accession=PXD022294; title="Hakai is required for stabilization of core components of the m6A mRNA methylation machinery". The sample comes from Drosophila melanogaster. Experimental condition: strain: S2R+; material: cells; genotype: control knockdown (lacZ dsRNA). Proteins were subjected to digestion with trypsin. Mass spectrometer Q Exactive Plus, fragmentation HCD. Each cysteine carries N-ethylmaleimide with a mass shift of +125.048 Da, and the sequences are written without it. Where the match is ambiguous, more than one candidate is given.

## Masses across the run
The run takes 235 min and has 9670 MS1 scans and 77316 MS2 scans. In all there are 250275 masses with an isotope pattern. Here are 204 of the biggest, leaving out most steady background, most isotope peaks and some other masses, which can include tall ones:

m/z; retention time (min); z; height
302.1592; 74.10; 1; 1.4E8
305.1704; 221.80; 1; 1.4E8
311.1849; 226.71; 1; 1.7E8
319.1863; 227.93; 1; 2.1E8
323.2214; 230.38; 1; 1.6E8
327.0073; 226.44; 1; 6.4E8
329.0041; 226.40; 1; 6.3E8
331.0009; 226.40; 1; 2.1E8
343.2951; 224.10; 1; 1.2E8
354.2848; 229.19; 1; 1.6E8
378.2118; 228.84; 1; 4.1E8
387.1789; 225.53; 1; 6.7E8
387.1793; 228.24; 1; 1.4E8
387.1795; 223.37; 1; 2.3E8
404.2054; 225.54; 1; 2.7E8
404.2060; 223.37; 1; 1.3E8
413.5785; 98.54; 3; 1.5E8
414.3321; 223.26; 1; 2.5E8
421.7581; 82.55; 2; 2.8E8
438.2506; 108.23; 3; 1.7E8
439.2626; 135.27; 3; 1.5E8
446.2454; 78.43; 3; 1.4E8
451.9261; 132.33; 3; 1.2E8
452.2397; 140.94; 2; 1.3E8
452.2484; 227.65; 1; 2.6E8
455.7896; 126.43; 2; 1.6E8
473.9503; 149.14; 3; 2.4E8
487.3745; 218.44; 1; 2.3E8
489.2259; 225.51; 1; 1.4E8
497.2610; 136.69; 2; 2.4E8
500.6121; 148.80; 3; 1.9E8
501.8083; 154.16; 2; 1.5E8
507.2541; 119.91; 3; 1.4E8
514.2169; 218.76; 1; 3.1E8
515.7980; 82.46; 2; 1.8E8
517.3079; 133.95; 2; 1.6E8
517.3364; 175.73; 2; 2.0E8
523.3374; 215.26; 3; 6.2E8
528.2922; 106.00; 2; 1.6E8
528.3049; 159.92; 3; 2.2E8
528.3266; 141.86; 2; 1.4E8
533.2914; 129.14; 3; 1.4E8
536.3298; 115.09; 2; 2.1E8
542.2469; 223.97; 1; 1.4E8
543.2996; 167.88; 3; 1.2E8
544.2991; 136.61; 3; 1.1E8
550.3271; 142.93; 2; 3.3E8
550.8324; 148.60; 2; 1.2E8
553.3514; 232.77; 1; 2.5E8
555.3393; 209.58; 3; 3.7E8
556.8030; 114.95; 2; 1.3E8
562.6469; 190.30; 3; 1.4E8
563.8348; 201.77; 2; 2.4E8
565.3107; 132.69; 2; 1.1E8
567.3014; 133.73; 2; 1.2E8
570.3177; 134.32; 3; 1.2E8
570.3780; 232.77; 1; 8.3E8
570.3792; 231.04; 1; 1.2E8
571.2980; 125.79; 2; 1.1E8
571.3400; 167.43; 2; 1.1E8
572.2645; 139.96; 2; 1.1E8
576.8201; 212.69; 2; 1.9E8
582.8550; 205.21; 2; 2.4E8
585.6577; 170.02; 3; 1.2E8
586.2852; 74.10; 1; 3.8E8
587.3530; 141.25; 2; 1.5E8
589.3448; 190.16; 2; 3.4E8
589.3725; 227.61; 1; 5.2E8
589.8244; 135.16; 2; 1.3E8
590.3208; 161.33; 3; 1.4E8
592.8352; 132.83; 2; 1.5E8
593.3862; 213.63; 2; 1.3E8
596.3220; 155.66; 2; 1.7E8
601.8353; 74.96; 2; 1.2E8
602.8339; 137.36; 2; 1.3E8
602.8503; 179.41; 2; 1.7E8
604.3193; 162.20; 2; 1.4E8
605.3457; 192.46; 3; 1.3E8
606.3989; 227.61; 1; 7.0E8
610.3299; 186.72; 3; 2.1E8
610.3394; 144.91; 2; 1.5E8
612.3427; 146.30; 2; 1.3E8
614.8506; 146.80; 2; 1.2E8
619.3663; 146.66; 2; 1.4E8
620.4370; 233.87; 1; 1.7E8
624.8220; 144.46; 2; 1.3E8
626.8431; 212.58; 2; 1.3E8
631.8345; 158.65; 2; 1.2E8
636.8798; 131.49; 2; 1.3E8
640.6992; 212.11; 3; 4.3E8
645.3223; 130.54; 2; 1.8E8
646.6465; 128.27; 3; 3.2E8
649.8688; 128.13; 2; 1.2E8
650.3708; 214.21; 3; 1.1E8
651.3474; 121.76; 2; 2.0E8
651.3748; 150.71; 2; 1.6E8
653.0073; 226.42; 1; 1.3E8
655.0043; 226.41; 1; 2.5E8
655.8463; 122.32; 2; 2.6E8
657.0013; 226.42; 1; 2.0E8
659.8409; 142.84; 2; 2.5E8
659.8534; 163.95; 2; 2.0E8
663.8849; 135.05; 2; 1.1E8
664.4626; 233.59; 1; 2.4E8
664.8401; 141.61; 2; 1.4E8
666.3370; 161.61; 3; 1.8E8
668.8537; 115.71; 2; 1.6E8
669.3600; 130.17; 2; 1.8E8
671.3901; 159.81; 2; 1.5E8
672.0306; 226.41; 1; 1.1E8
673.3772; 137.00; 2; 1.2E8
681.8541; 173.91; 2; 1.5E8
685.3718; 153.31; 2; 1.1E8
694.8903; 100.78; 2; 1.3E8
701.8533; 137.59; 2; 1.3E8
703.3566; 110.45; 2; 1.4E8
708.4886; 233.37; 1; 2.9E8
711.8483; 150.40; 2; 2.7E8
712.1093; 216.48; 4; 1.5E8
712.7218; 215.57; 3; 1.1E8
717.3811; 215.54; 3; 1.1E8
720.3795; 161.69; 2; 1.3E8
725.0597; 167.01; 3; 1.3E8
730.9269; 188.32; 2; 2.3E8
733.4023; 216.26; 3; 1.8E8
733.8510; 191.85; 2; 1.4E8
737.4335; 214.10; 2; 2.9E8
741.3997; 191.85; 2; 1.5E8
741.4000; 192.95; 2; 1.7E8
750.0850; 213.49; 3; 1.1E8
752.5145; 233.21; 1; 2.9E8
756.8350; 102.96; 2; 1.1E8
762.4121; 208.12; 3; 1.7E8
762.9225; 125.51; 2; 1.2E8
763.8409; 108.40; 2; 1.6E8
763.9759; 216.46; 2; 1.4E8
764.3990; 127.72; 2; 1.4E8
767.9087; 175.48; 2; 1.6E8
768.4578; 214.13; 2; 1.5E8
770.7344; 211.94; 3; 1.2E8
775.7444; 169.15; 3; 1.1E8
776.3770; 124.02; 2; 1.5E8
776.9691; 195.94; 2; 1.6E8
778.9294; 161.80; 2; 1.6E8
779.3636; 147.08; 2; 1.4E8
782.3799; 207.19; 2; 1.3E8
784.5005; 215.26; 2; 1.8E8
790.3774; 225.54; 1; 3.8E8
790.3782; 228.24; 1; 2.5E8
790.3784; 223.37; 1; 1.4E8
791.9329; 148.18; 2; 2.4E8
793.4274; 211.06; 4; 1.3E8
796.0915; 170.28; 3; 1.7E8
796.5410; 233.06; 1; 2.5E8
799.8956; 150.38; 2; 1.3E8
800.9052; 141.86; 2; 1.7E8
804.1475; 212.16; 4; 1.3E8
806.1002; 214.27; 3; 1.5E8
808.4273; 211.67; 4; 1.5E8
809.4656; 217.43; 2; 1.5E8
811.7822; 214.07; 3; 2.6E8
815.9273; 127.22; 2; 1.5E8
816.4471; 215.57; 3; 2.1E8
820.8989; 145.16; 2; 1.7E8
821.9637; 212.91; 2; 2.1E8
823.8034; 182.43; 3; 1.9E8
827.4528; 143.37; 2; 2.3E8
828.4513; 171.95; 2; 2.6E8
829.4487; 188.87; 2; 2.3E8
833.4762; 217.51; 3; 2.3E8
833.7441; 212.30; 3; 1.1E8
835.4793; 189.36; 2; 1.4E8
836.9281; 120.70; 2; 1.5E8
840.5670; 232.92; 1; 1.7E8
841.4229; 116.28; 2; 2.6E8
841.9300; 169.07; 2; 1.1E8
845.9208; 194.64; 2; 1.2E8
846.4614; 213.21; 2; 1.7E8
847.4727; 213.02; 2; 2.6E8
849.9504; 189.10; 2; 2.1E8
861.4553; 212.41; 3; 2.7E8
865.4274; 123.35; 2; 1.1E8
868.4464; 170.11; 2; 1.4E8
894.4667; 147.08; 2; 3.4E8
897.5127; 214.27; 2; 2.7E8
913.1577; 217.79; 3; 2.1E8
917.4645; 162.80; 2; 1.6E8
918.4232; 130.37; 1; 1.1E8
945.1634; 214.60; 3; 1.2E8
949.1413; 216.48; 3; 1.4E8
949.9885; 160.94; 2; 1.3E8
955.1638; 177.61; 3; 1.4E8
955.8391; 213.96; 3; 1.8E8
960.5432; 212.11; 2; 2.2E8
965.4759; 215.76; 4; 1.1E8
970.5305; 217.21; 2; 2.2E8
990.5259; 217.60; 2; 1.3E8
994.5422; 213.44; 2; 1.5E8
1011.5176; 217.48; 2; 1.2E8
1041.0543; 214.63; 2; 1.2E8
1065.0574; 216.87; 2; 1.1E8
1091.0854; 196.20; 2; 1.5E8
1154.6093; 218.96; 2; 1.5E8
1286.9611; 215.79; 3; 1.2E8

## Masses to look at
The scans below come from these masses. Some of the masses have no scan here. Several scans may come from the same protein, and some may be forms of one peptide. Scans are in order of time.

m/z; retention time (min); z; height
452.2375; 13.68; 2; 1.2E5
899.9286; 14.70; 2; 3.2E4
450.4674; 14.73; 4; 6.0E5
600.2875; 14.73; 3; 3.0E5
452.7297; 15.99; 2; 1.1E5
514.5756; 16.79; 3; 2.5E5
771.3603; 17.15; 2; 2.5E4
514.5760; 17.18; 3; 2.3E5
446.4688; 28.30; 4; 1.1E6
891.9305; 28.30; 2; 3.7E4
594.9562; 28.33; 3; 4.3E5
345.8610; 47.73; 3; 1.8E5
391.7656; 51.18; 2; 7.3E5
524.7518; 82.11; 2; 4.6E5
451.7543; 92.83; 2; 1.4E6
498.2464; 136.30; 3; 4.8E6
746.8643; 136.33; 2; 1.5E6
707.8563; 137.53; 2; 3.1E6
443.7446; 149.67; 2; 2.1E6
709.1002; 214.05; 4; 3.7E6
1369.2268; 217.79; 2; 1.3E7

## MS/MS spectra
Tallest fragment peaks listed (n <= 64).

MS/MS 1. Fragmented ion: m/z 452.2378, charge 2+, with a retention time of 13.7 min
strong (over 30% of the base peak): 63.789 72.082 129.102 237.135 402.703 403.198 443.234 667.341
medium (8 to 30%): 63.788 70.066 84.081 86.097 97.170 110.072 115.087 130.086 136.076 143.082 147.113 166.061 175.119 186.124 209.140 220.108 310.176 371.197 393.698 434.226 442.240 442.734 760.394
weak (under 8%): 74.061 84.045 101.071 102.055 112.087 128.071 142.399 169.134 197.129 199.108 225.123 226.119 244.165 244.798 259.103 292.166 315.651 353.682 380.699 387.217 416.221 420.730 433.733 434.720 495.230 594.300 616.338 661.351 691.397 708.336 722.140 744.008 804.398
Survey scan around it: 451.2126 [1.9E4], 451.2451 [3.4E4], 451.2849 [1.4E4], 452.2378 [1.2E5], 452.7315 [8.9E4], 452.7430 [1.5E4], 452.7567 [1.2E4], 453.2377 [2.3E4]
Assignments:
mz,ion
147.113,y(1)
310.176,y(2)
667.341,y(6)
804.398,y(7)
402.703,y(7)++
237.135,b(2)
495.230,b(5)
594.300,b(6)
129.102,y(1)-H2O
130.086,y(1)-NH3
292.166,y(2)-H2O
225.123,y(4)-NH3++
393.698,y(7)-H2O++
209.140,a(2)
443.234,precursor-H2O++
259.103,int. SNG
72.082,imm(V)
84.081,imm(K-NH3)
110.072,imm(H)
136.076,imm(Y)
Rank 1: VHSNGVYK (near certain)

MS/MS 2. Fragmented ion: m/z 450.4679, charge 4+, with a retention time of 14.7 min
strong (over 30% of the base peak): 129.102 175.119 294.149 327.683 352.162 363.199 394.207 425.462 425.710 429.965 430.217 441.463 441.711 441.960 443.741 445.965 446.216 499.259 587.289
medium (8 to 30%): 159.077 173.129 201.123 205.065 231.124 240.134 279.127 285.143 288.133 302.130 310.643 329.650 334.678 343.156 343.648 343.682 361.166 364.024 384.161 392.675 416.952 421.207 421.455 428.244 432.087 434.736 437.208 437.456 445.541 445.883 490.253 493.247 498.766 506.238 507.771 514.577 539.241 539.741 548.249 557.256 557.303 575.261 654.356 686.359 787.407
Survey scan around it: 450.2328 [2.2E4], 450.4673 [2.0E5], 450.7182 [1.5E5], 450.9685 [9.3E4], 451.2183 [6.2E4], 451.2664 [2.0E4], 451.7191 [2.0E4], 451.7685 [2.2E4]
Assignments:
mz,ion
175.119,y(1)
363.199,y(3)
587.289,y(5)
294.149,y(5)++
686.359,y(6)
343.682,y(6)++
787.407,y(7)
394.207,y(7)++
443.741,y(8)++
507.771,y(9)++
514.577,y(13)+++
557.256,b(9)++
285.143,y(5)-H2O++
334.678,y(6)-H2O++
434.736,y(8)-H2O++
498.766,y(9)-H2O++
499.259,y(9)-NH3++
240.134,b(2)-H2O
506.238,b(4)-H2O
310.643,b(5)-H2O++
384.161,b(6)-H2O++
548.249,b(9)-H2O++
445.965,precursor-H2O++++
446.216,precursor-NH3++++
173.129,int. VT-CO
201.123,int. VT
Rank 1: EKHENM[Oxidation]QVTVHSSTR (near certain)

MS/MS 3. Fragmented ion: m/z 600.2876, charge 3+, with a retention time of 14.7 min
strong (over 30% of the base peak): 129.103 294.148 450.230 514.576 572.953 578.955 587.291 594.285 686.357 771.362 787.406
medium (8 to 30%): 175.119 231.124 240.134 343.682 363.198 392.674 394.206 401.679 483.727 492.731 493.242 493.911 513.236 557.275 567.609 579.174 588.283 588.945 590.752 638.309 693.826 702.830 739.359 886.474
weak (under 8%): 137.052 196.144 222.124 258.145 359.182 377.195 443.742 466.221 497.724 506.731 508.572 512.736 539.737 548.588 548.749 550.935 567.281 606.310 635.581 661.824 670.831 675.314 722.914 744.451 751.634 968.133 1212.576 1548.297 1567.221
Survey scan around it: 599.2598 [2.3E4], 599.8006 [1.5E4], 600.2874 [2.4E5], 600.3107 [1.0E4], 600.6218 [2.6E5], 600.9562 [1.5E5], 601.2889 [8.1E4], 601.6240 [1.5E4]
Same neutral mass as scan 2, at another charge and at about the same time. Recurring here: scan 2's y(5), y(5)++, y(6), y(6)++, y(7), y(7)++, y(8)++ and y(13)+++.
Assignments:
mz,ion
175.119,y(1)
363.198,y(3)
450.230,y(4)
587.291,y(5)
294.148,y(5)++
686.357,y(6)
343.682,y(6)++
787.406,y(7)
394.206,y(7)++
886.474,y(8)
443.742,y(8)++
638.309,y(11)++
702.830,y(12)++
771.362,y(13)++
514.576,y(13)+++
557.275,y(14)+++
258.145,b(2)
506.731,b(8)++
1212.576,b(10)
675.314,b(11)++
606.310,y(11)-CH4SO++
670.831,y(12)-CH4SO++
693.826,y(12)-H2O++
739.359,y(13)-CH4SO++
240.134,b(2)-H2O
377.195,b(3)-H2O
497.724,b(8)-H2O++
578.955,precursor-CH4SO+++
594.285,precursor-H2O+++
Rank 1: EKHENM[Oxidation]QVTVHSSTR (near certain)

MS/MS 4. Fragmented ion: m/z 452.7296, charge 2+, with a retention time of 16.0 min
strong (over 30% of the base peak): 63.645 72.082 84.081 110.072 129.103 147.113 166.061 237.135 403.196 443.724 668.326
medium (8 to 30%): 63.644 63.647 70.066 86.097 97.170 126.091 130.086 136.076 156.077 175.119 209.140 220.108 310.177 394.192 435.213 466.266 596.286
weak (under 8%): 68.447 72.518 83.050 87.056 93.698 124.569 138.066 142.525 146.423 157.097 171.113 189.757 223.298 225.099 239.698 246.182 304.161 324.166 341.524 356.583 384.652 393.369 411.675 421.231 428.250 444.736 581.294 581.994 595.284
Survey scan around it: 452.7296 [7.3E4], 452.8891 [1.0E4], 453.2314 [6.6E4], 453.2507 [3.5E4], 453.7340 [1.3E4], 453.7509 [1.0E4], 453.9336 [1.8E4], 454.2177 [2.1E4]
Against scan 1, this peptide measures about 0.98 Da heavier. The peaks in common include scan 1's b(2), y(1) and y(2). Moved by the same mass, divided by the ion's charge: scan 1's b(6) to 595.284, y(6) to 668.326, y(7)++ to 403.196.
Assignments:
mz,ion
147.113,y(1)
310.177,y(2)
466.266,y(4)
581.294,y(5)
668.326,y(6)
403.196,y(7)++
237.135,b(2)
324.166,b(3)
595.284,b(6)
129.103,y(1)-H2O
130.086,y(1)-NH3
394.192,y(7)-H2O++
209.140,a(2)
443.724,precursor-H2O++
157.097,int. GV
225.099,int. HS
72.082,imm(V)
84.081,imm(K-NH3)
110.072,imm(H)
136.076,imm(Y)
Rank 1: VHSN[Deamidated]GVYK (near certain)

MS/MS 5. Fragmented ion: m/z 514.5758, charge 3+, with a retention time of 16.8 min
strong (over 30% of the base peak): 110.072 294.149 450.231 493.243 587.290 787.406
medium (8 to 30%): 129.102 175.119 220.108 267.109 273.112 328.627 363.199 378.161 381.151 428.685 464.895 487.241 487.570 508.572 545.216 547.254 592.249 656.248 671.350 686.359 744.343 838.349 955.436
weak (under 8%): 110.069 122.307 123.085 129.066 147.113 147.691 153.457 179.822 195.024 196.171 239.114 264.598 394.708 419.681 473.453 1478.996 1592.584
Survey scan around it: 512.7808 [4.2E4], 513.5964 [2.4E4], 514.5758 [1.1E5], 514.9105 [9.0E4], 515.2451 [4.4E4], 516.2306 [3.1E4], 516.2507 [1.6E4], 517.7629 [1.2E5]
Compared with scan 3, the neutral mass is about 257.14 Da lighter. Shared peaks include scan 3's y(1), y(3), y(4), y(5), y(5)++, y(6) and y(7). Moved by the same mass, divided by the ion's charge: scan 3's b(8)++ to 378.161 (b(6)++ here), b(10) to 955.436 (b(8) here).
Assignments:
mz,ion
175.119,y(1)
363.199,y(3)
450.231,y(4)
587.290,y(5)
294.149,y(5)++
686.359,y(6)
787.406,y(7)
267.109,b(2)
381.151,b(3)
264.598,b(4)++
656.248,b(5)
328.627,b(5)++
378.161,b(6)++
428.685,b(7)++
955.436,b(8)
592.249,b(5)-CH4SO
838.349,b(7)-H2O
419.681,b(7)-H2O++
239.114,a(2)
493.243,precursor-CH4SO+++
508.572,precursor-H2O+++
110.072,imm(H)
Rank 1: HENM[Oxidation]QVTVHSSTR (near certain)

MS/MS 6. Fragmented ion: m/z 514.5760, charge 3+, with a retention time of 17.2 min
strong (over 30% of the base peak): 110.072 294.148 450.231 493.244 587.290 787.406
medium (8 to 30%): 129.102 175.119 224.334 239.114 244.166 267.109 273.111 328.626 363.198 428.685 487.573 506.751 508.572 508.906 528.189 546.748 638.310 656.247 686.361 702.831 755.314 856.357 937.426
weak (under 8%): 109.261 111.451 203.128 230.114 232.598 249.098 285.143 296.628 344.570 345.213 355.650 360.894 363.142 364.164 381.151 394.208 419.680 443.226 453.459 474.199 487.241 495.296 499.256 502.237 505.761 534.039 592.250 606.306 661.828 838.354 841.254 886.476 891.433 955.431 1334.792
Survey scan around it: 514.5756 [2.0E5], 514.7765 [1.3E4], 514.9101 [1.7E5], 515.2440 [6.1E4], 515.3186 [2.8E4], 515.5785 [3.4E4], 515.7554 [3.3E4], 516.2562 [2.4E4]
Same precursor as scan 5 and at about the same time. The peaks in common include scan 5's b(8), y(1), y(3), y(4), y(5), y(5)++, y(6) and y(7).
Assignments:
mz,ion
175.119,y(1)
363.198,y(3)
450.231,y(4)
587.290,y(5)
294.148,y(5)++
686.361,y(6)
787.406,y(7)
394.208,y(7)++
886.476,y(8)
638.310,y(11)++
702.831,y(12)++
267.109,b(2)
381.151,b(3)
528.189,b(4)
656.247,b(5)
328.626,b(5)++
755.314,b(6)
856.357,b(7)
428.685,b(7)++
955.431,b(8)
546.748,b(9)++
285.143,y(5)-H2O++
499.256,y(9)-NH3++
606.306,y(11)-CH4SO++
249.098,b(2)-H2O
363.142,b(3)-H2O
592.250,b(5)-CH4SO
838.354,b(7)-H2O
419.680,b(7)-H2O++
891.433,b(8)-CH4SO
937.426,b(8)-H2O
239.114,a(2)
493.244,precursor-CH4SO+++
508.572,precursor-H2O+++
110.072,imm(H)
Rank 1: HENM[Oxidation]QVTVHSSTR (near certain)

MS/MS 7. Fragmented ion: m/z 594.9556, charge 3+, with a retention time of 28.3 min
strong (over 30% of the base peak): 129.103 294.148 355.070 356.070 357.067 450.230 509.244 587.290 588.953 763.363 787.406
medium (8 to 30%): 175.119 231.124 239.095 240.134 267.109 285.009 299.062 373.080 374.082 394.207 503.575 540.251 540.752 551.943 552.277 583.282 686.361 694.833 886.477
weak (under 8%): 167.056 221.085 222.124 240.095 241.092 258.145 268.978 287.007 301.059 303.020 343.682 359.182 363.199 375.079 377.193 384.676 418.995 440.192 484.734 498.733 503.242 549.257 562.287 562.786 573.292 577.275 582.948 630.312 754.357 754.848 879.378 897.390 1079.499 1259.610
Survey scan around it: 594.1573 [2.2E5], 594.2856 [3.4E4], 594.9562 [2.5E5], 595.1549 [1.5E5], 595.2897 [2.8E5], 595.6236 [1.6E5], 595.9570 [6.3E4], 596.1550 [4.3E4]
Compared with scan 3, the neutral mass is about 16.00 Da lighter. Shared peaks include scan 3's y(4), y(5), y(5)++, y(6), y(6)++, y(7), y(7)++ and y(8). Shifted by that mass, divided by the ion's charge: scan 3's b(8)++ to 498.733, y(11)++ to 630.312, y(12)++ to 694.833, y(13)++ to 763.363, y(13)+++ to 509.244.
Assignments:
mz,ion
175.119,y(1)
363.199,y(3)
450.230,y(4)
587.290,y(5)
294.148,y(5)++
686.361,y(6)
343.682,y(6)++
787.406,y(7)
394.207,y(7)++
886.477,y(8)
573.292,y(10)++
1259.610,y(11)
630.312,y(11)++
694.833,y(12)++
763.363,y(13)++
509.244,y(13)+++
551.943,y(14)+++
258.145,b(2)
897.390,b(7)
498.733,b(8)++
549.257,b(9)++
754.357,b(13)++
754.848,y(13)-NH3++
240.134,b(2)-H2O
377.193,b(3)-H2O
879.378,b(7)-H2O
440.192,b(7)-H2O++
1079.499,b(9)-H2O
540.251,b(9)-H2O++
588.953,precursor-H2O+++
267.109,int. HE
540.752,b(9)-H2O++ isotope
552.277,y(14)+++ isotope
Rank 1: EKHENMQVTVHSSTR (near certain)

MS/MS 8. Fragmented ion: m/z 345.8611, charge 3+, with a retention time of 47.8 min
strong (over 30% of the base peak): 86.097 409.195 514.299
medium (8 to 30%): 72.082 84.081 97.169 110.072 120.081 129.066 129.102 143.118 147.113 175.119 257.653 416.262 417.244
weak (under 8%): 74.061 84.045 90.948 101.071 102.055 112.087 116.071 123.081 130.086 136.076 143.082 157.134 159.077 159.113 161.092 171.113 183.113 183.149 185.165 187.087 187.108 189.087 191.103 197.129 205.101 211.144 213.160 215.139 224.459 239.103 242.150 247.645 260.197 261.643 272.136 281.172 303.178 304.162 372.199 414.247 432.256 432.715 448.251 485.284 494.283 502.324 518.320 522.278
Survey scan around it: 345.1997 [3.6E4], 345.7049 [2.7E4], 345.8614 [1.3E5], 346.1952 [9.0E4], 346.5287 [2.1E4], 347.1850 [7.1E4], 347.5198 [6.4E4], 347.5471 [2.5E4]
Assignments:
mz,ion
175.119,y(1)
304.162,y(2)
417.244,y(3)
514.299,y(4)
257.653,y(4)++
272.136,b(2)
409.195,b(3)
205.101,b(3)++
522.278,b(4)
261.643,b(4)++
494.283,a(4)
183.149,int. LP-CO
211.144,int. LP
84.045,imm(E-H2O)
86.097,imm(L/I)
102.055,imm(E)
110.072,imm(H)
112.087,imm(R-NH3)
Rank 1: DRHLPLER (near certain)

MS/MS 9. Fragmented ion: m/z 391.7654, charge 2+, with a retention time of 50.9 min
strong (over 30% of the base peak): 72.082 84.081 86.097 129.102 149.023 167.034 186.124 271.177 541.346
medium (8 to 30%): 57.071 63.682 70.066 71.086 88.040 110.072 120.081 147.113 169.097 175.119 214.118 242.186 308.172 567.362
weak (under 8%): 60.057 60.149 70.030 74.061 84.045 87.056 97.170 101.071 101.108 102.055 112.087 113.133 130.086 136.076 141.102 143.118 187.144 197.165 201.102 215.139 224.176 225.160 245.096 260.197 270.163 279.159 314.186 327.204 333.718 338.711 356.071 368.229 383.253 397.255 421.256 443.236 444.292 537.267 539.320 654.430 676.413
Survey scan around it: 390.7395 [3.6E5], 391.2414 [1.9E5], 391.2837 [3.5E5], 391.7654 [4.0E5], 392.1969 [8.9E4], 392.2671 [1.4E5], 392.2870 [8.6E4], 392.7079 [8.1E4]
Assignments:
mz,ion
175.119,y(1)
444.292,y(4)
541.346,y(5)
271.177,y(5)++
654.430,y(6)
242.186,b(2)
224.176,b(2)-H2O
225.160,b(2)-NH3
101.108,a(1)
383.253,precursor-NH3++
70.066,imm(P)
72.082,imm(V)
84.081,imm(K-NH3)
86.097,imm(L/I)
112.087,imm(R-NH3)
Rank 1: KLPAVVR (likely)

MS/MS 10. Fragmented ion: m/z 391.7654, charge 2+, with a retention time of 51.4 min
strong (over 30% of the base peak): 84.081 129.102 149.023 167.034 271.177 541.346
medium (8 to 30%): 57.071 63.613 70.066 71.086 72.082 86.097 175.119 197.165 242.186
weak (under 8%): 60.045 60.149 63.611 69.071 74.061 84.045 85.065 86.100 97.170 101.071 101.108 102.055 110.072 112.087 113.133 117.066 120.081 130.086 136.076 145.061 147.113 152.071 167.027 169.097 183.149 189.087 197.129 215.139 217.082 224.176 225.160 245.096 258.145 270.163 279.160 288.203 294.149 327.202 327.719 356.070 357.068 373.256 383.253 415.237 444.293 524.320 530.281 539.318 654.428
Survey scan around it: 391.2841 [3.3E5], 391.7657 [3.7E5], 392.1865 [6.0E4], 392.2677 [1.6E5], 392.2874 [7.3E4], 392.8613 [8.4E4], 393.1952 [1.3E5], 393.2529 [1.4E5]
Assignments:
mz,ion
175.119,y(1)
373.256,y(3)
444.293,y(4)
541.346,y(5)
271.177,y(5)++
654.428,y(6)
327.719,y(6)++
242.186,b(2)
524.320,y(5)-NH3
224.176,b(2)-H2O
225.160,b(2)-NH3
197.129,b(4)-NH3++
101.108,a(1)
383.253,precursor-NH3++
70.066,imm(P)
72.082,imm(V)
84.081,imm(K-NH3)
86.097,imm(L/I)
112.087,imm(R-NH3)
Rank 1: KLPAVVR (very likely)

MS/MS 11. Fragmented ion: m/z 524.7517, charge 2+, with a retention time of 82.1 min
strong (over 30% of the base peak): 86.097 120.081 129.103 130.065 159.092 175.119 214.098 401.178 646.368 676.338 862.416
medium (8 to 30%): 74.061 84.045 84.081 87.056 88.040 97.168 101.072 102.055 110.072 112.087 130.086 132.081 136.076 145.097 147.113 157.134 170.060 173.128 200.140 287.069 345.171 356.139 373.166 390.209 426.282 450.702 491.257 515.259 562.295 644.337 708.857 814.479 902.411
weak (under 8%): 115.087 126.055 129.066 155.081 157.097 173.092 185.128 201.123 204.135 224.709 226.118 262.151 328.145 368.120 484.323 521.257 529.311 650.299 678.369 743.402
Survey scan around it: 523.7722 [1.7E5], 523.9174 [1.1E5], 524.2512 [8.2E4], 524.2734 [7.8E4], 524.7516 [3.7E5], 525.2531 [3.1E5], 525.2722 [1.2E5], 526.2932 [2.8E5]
Assignments:
mz,ion
175.119,y(1)
262.151,y(2)
390.209,y(3)
491.257,y(4)
562.295,y(5)
676.338,y(6)
862.416,y(7)
373.166,b(2)
345.171,a(2)
74.061,imm(T)
84.045,imm(Q-NH3)
87.056,imm(N)
101.072,imm(Q)
112.087,imm(R-NH3)
159.092,imm(W)
Rank 1: WWNATQSR (near certain)

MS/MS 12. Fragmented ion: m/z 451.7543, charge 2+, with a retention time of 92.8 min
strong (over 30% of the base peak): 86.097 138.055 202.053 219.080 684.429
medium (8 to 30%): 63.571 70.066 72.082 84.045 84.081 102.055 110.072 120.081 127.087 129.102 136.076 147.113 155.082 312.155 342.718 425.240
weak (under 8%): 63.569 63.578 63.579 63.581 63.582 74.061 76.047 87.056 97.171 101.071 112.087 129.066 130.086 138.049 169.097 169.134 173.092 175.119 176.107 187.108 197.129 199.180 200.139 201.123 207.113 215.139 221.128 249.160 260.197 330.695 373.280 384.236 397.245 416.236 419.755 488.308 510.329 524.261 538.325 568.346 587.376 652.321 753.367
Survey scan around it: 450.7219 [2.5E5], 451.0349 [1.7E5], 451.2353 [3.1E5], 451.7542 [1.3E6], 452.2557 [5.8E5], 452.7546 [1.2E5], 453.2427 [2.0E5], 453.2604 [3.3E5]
Assignments:
mz,ion
147.113,y(1)
260.197,y(2)
373.280,y(3)
488.308,y(4)
587.376,y(5)
684.429,y(6)
342.718,y(6)++
416.236,y(7)++
219.080,b(2)
129.102,y(1)-H2O
130.086,y(1)-NH3
384.236,y(7)-CH4SO++
155.082,b(2)-CH4SO
419.755,precursor-CH4SO++
312.155,int. PVD
425.240,int. PVDI
538.325,int. PVDIL
70.066,imm(P)
72.082,imm(V)
84.081,imm(K-NH3)
86.097,imm(L/I)
Rank 1: AM[Oxidation]PVDILK (near certain)

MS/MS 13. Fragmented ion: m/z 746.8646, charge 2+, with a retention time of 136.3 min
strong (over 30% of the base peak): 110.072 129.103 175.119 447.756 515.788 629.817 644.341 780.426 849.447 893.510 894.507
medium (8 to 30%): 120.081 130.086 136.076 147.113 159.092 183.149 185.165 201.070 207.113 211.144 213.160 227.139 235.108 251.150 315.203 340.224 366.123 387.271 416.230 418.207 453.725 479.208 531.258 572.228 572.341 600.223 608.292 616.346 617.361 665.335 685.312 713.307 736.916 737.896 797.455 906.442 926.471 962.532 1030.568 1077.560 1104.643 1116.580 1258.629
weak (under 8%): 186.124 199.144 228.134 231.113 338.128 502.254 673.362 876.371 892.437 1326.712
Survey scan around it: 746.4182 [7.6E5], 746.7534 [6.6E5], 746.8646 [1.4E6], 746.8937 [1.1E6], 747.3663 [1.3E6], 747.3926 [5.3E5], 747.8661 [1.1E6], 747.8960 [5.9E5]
Assignments:
mz,ion
175.119,y(1)
387.271,y(3)
617.361,y(5)
780.426,y(6)
893.510,y(7)
1030.568,y(8)
515.788,y(8)++
1258.629,y(9)
629.817,y(9)++
665.335,y(10)++
235.108,b(2)
600.223,b(4)
713.307,b(5)
876.371,b(6)
207.113,a(2)
572.228,a(4)
685.312,a(5)
479.208,int. CHL
110.072,imm(H)
136.076,imm(Y)
894.507,y(7) isotope
Rank 1: YACHLYTEVLR (near certain)

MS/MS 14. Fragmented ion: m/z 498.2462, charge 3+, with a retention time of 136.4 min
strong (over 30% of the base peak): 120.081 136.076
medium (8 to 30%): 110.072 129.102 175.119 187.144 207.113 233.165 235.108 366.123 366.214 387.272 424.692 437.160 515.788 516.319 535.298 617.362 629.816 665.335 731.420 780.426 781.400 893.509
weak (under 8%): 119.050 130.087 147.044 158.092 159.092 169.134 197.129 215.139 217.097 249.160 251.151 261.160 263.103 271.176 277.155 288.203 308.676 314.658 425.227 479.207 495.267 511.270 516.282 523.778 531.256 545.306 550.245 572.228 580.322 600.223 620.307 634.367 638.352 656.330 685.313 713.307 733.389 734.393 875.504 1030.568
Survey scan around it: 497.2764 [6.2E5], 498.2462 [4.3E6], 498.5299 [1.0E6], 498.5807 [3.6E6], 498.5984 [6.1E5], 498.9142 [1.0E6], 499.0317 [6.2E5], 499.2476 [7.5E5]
Same neutral mass as scan 13, in a different charge state and at about the same time. Recurring here: that scan's y(3), y(5), y(6), y(7), y(8), y(8)++, y(9)++ and y(10)++.
Assignments:
mz,ion
175.119,y(1)
288.203,y(2)
387.272,y(3)
516.319,y(4)
617.362,y(5)
780.426,y(6)
893.509,y(7)
1030.568,y(8)
515.788,y(8)++
629.816,y(9)++
665.335,y(10)++
235.108,b(2)
600.223,b(4)
713.307,b(5)
158.092,y(1)-NH3
271.176,y(2)-NH3
875.504,y(7)-H2O
656.330,y(10)-H2O++
217.097,b(2)-H2O
207.113,a(2)
572.228,a(4)
685.313,a(5)
249.160,int. LY-CO
251.151,int. HL
277.155,int. LY
366.123,int. CH
437.160,int. ACH
479.207,int. CHL
550.245,int. ACHL
110.072,imm(H)
136.076,imm(Y)
Rank 1: YACHLYTEVLR (near certain)

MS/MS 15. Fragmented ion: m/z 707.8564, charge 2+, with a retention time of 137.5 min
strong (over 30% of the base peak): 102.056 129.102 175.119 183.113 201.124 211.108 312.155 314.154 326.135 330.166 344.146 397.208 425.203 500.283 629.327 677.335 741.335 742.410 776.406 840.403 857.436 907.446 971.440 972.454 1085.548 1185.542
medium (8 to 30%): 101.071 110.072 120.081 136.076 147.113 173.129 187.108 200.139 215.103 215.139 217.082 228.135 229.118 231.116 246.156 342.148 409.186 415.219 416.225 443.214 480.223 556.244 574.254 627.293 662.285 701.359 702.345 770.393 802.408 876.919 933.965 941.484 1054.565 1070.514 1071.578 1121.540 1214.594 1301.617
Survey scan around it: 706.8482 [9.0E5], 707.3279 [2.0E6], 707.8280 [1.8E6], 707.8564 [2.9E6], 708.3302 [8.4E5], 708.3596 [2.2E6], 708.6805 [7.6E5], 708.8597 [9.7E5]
Assignments:
mz,ion
175.119,y(1)
500.283,y(4)
629.327,y(5)
742.410,y(6)
857.436,y(7)
1085.548,y(9)
1214.594,y(10)
1301.617,y(11)
201.124,b(2)
330.166,b(3)
840.403,y(7)-NH3
183.113,b(2)-H2O
312.155,b(3)-H2O
173.129,a(2)
344.146,int. LDD
102.056,imm(E)
Rank 1: LSELDDLEPIDR (near certain)

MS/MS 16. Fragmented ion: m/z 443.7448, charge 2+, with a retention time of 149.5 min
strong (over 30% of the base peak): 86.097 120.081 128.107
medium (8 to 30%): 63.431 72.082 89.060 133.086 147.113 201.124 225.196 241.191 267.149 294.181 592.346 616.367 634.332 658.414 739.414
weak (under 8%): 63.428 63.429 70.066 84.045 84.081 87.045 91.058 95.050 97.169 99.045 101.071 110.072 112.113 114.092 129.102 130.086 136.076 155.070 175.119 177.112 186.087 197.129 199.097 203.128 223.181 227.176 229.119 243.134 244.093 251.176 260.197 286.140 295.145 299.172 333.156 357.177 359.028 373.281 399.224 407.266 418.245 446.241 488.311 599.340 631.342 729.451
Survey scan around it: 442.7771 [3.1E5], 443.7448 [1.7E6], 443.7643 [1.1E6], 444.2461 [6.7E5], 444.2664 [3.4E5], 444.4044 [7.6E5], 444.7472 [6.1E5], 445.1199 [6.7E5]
Assignments:
mz,ion
147.113,y(1)
294.181,y(2)
407.266,y(3)
592.346,y(5)
739.414,y(6)
295.145,b(2)
129.102,y(1)-H2O
130.086,y(1)-NH3
267.149,a(2)
186.087,int. GQ
299.172,int. GQL
333.156,int. FGQ
446.241,int. FGQL
84.045,imm(Q-NH3)
84.081,imm(K-NH3)
86.097,imm(L/I)
101.071,imm(Q)
120.081,imm(F)
Rank 1: FFGQLFK (likely)

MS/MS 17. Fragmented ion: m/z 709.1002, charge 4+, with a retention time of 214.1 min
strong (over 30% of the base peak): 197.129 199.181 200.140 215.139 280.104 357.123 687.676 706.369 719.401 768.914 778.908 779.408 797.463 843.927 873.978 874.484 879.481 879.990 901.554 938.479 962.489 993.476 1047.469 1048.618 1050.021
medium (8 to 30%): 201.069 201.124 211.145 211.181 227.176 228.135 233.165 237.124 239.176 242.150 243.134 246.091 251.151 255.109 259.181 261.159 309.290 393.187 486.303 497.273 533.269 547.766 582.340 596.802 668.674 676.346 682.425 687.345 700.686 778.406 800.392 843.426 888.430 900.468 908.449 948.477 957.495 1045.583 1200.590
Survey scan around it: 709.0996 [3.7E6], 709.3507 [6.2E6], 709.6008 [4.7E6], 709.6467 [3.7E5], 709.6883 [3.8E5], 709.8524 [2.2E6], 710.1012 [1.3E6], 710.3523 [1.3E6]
Assignments:
mz,ion
582.340,y(4)
719.401,y(5)
676.346,y(10)++
993.476,y(15)++
1050.021,y(16)++
800.392,y(18)+++
888.430,y(20)+++
Rank 1: AVYTNWLNDNKYEENFLHFLFR (very likely)

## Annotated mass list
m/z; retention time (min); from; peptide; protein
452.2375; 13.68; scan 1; VHSNGVYK; Ltn1
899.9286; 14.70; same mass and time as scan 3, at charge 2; EKHENM[Oxidation]QVTVHSSTR; Ltn1
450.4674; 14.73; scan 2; EKHENM[Oxidation]QVTVHSSTR; Ltn1
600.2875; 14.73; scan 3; EKHENM[Oxidation]QVTVHSSTR; Ltn1
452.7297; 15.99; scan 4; VHSN[Deamidated]GVYK; Ltn1
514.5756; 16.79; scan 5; HENM[Oxidation]QVTVHSSTR; Ltn1
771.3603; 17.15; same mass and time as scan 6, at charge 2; HENM[Oxidation]QVTVHSSTR; Ltn1
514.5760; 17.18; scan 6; HENM[Oxidation]QVTVHSSTR; Ltn1
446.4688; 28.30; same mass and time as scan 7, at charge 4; EKHENMQVTVHSSTR; Ltn1
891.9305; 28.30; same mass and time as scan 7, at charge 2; EKHENMQVTVHSSTR; Ltn1
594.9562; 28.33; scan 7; EKHENMQVTVHSSTR; Ltn1
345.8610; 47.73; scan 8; DRHLPLER; Ltn1
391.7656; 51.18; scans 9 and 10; KLPAVVR; Ltn1
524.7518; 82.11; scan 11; WWNATQSR; Ltn1
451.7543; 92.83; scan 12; AM[Oxidation]PVDILK; Ltn1
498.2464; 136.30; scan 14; YACHLYTEVLR; Ltn1
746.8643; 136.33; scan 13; YACHLYTEVLR; Ltn1
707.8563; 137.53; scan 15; LSELDDLEPIDR; Ltn1
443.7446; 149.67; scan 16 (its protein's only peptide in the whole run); FFGQLFK (uncertain); Vesicle transport protein (A8E718), if the peptide is right (rests on one peptide)
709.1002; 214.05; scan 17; AVYTNWLNDNKYEENFLHFLFR; Ltn1
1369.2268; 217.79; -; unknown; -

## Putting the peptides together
- Scans 1, 2, 3, 4, 5, 6, 7, 8, 10, 11, 12, 13, 14, 15 and 17: 10 peptides of E3 ubiquitin-protein ligase listerin (Ltn1, Q9VW09). These scans cover residues 1450-1461, 1487-1516, 1522-1529, 1538-1563, 1565-1572 and 1602-1616 of its 1747 residues. Scan 9 may belong here too.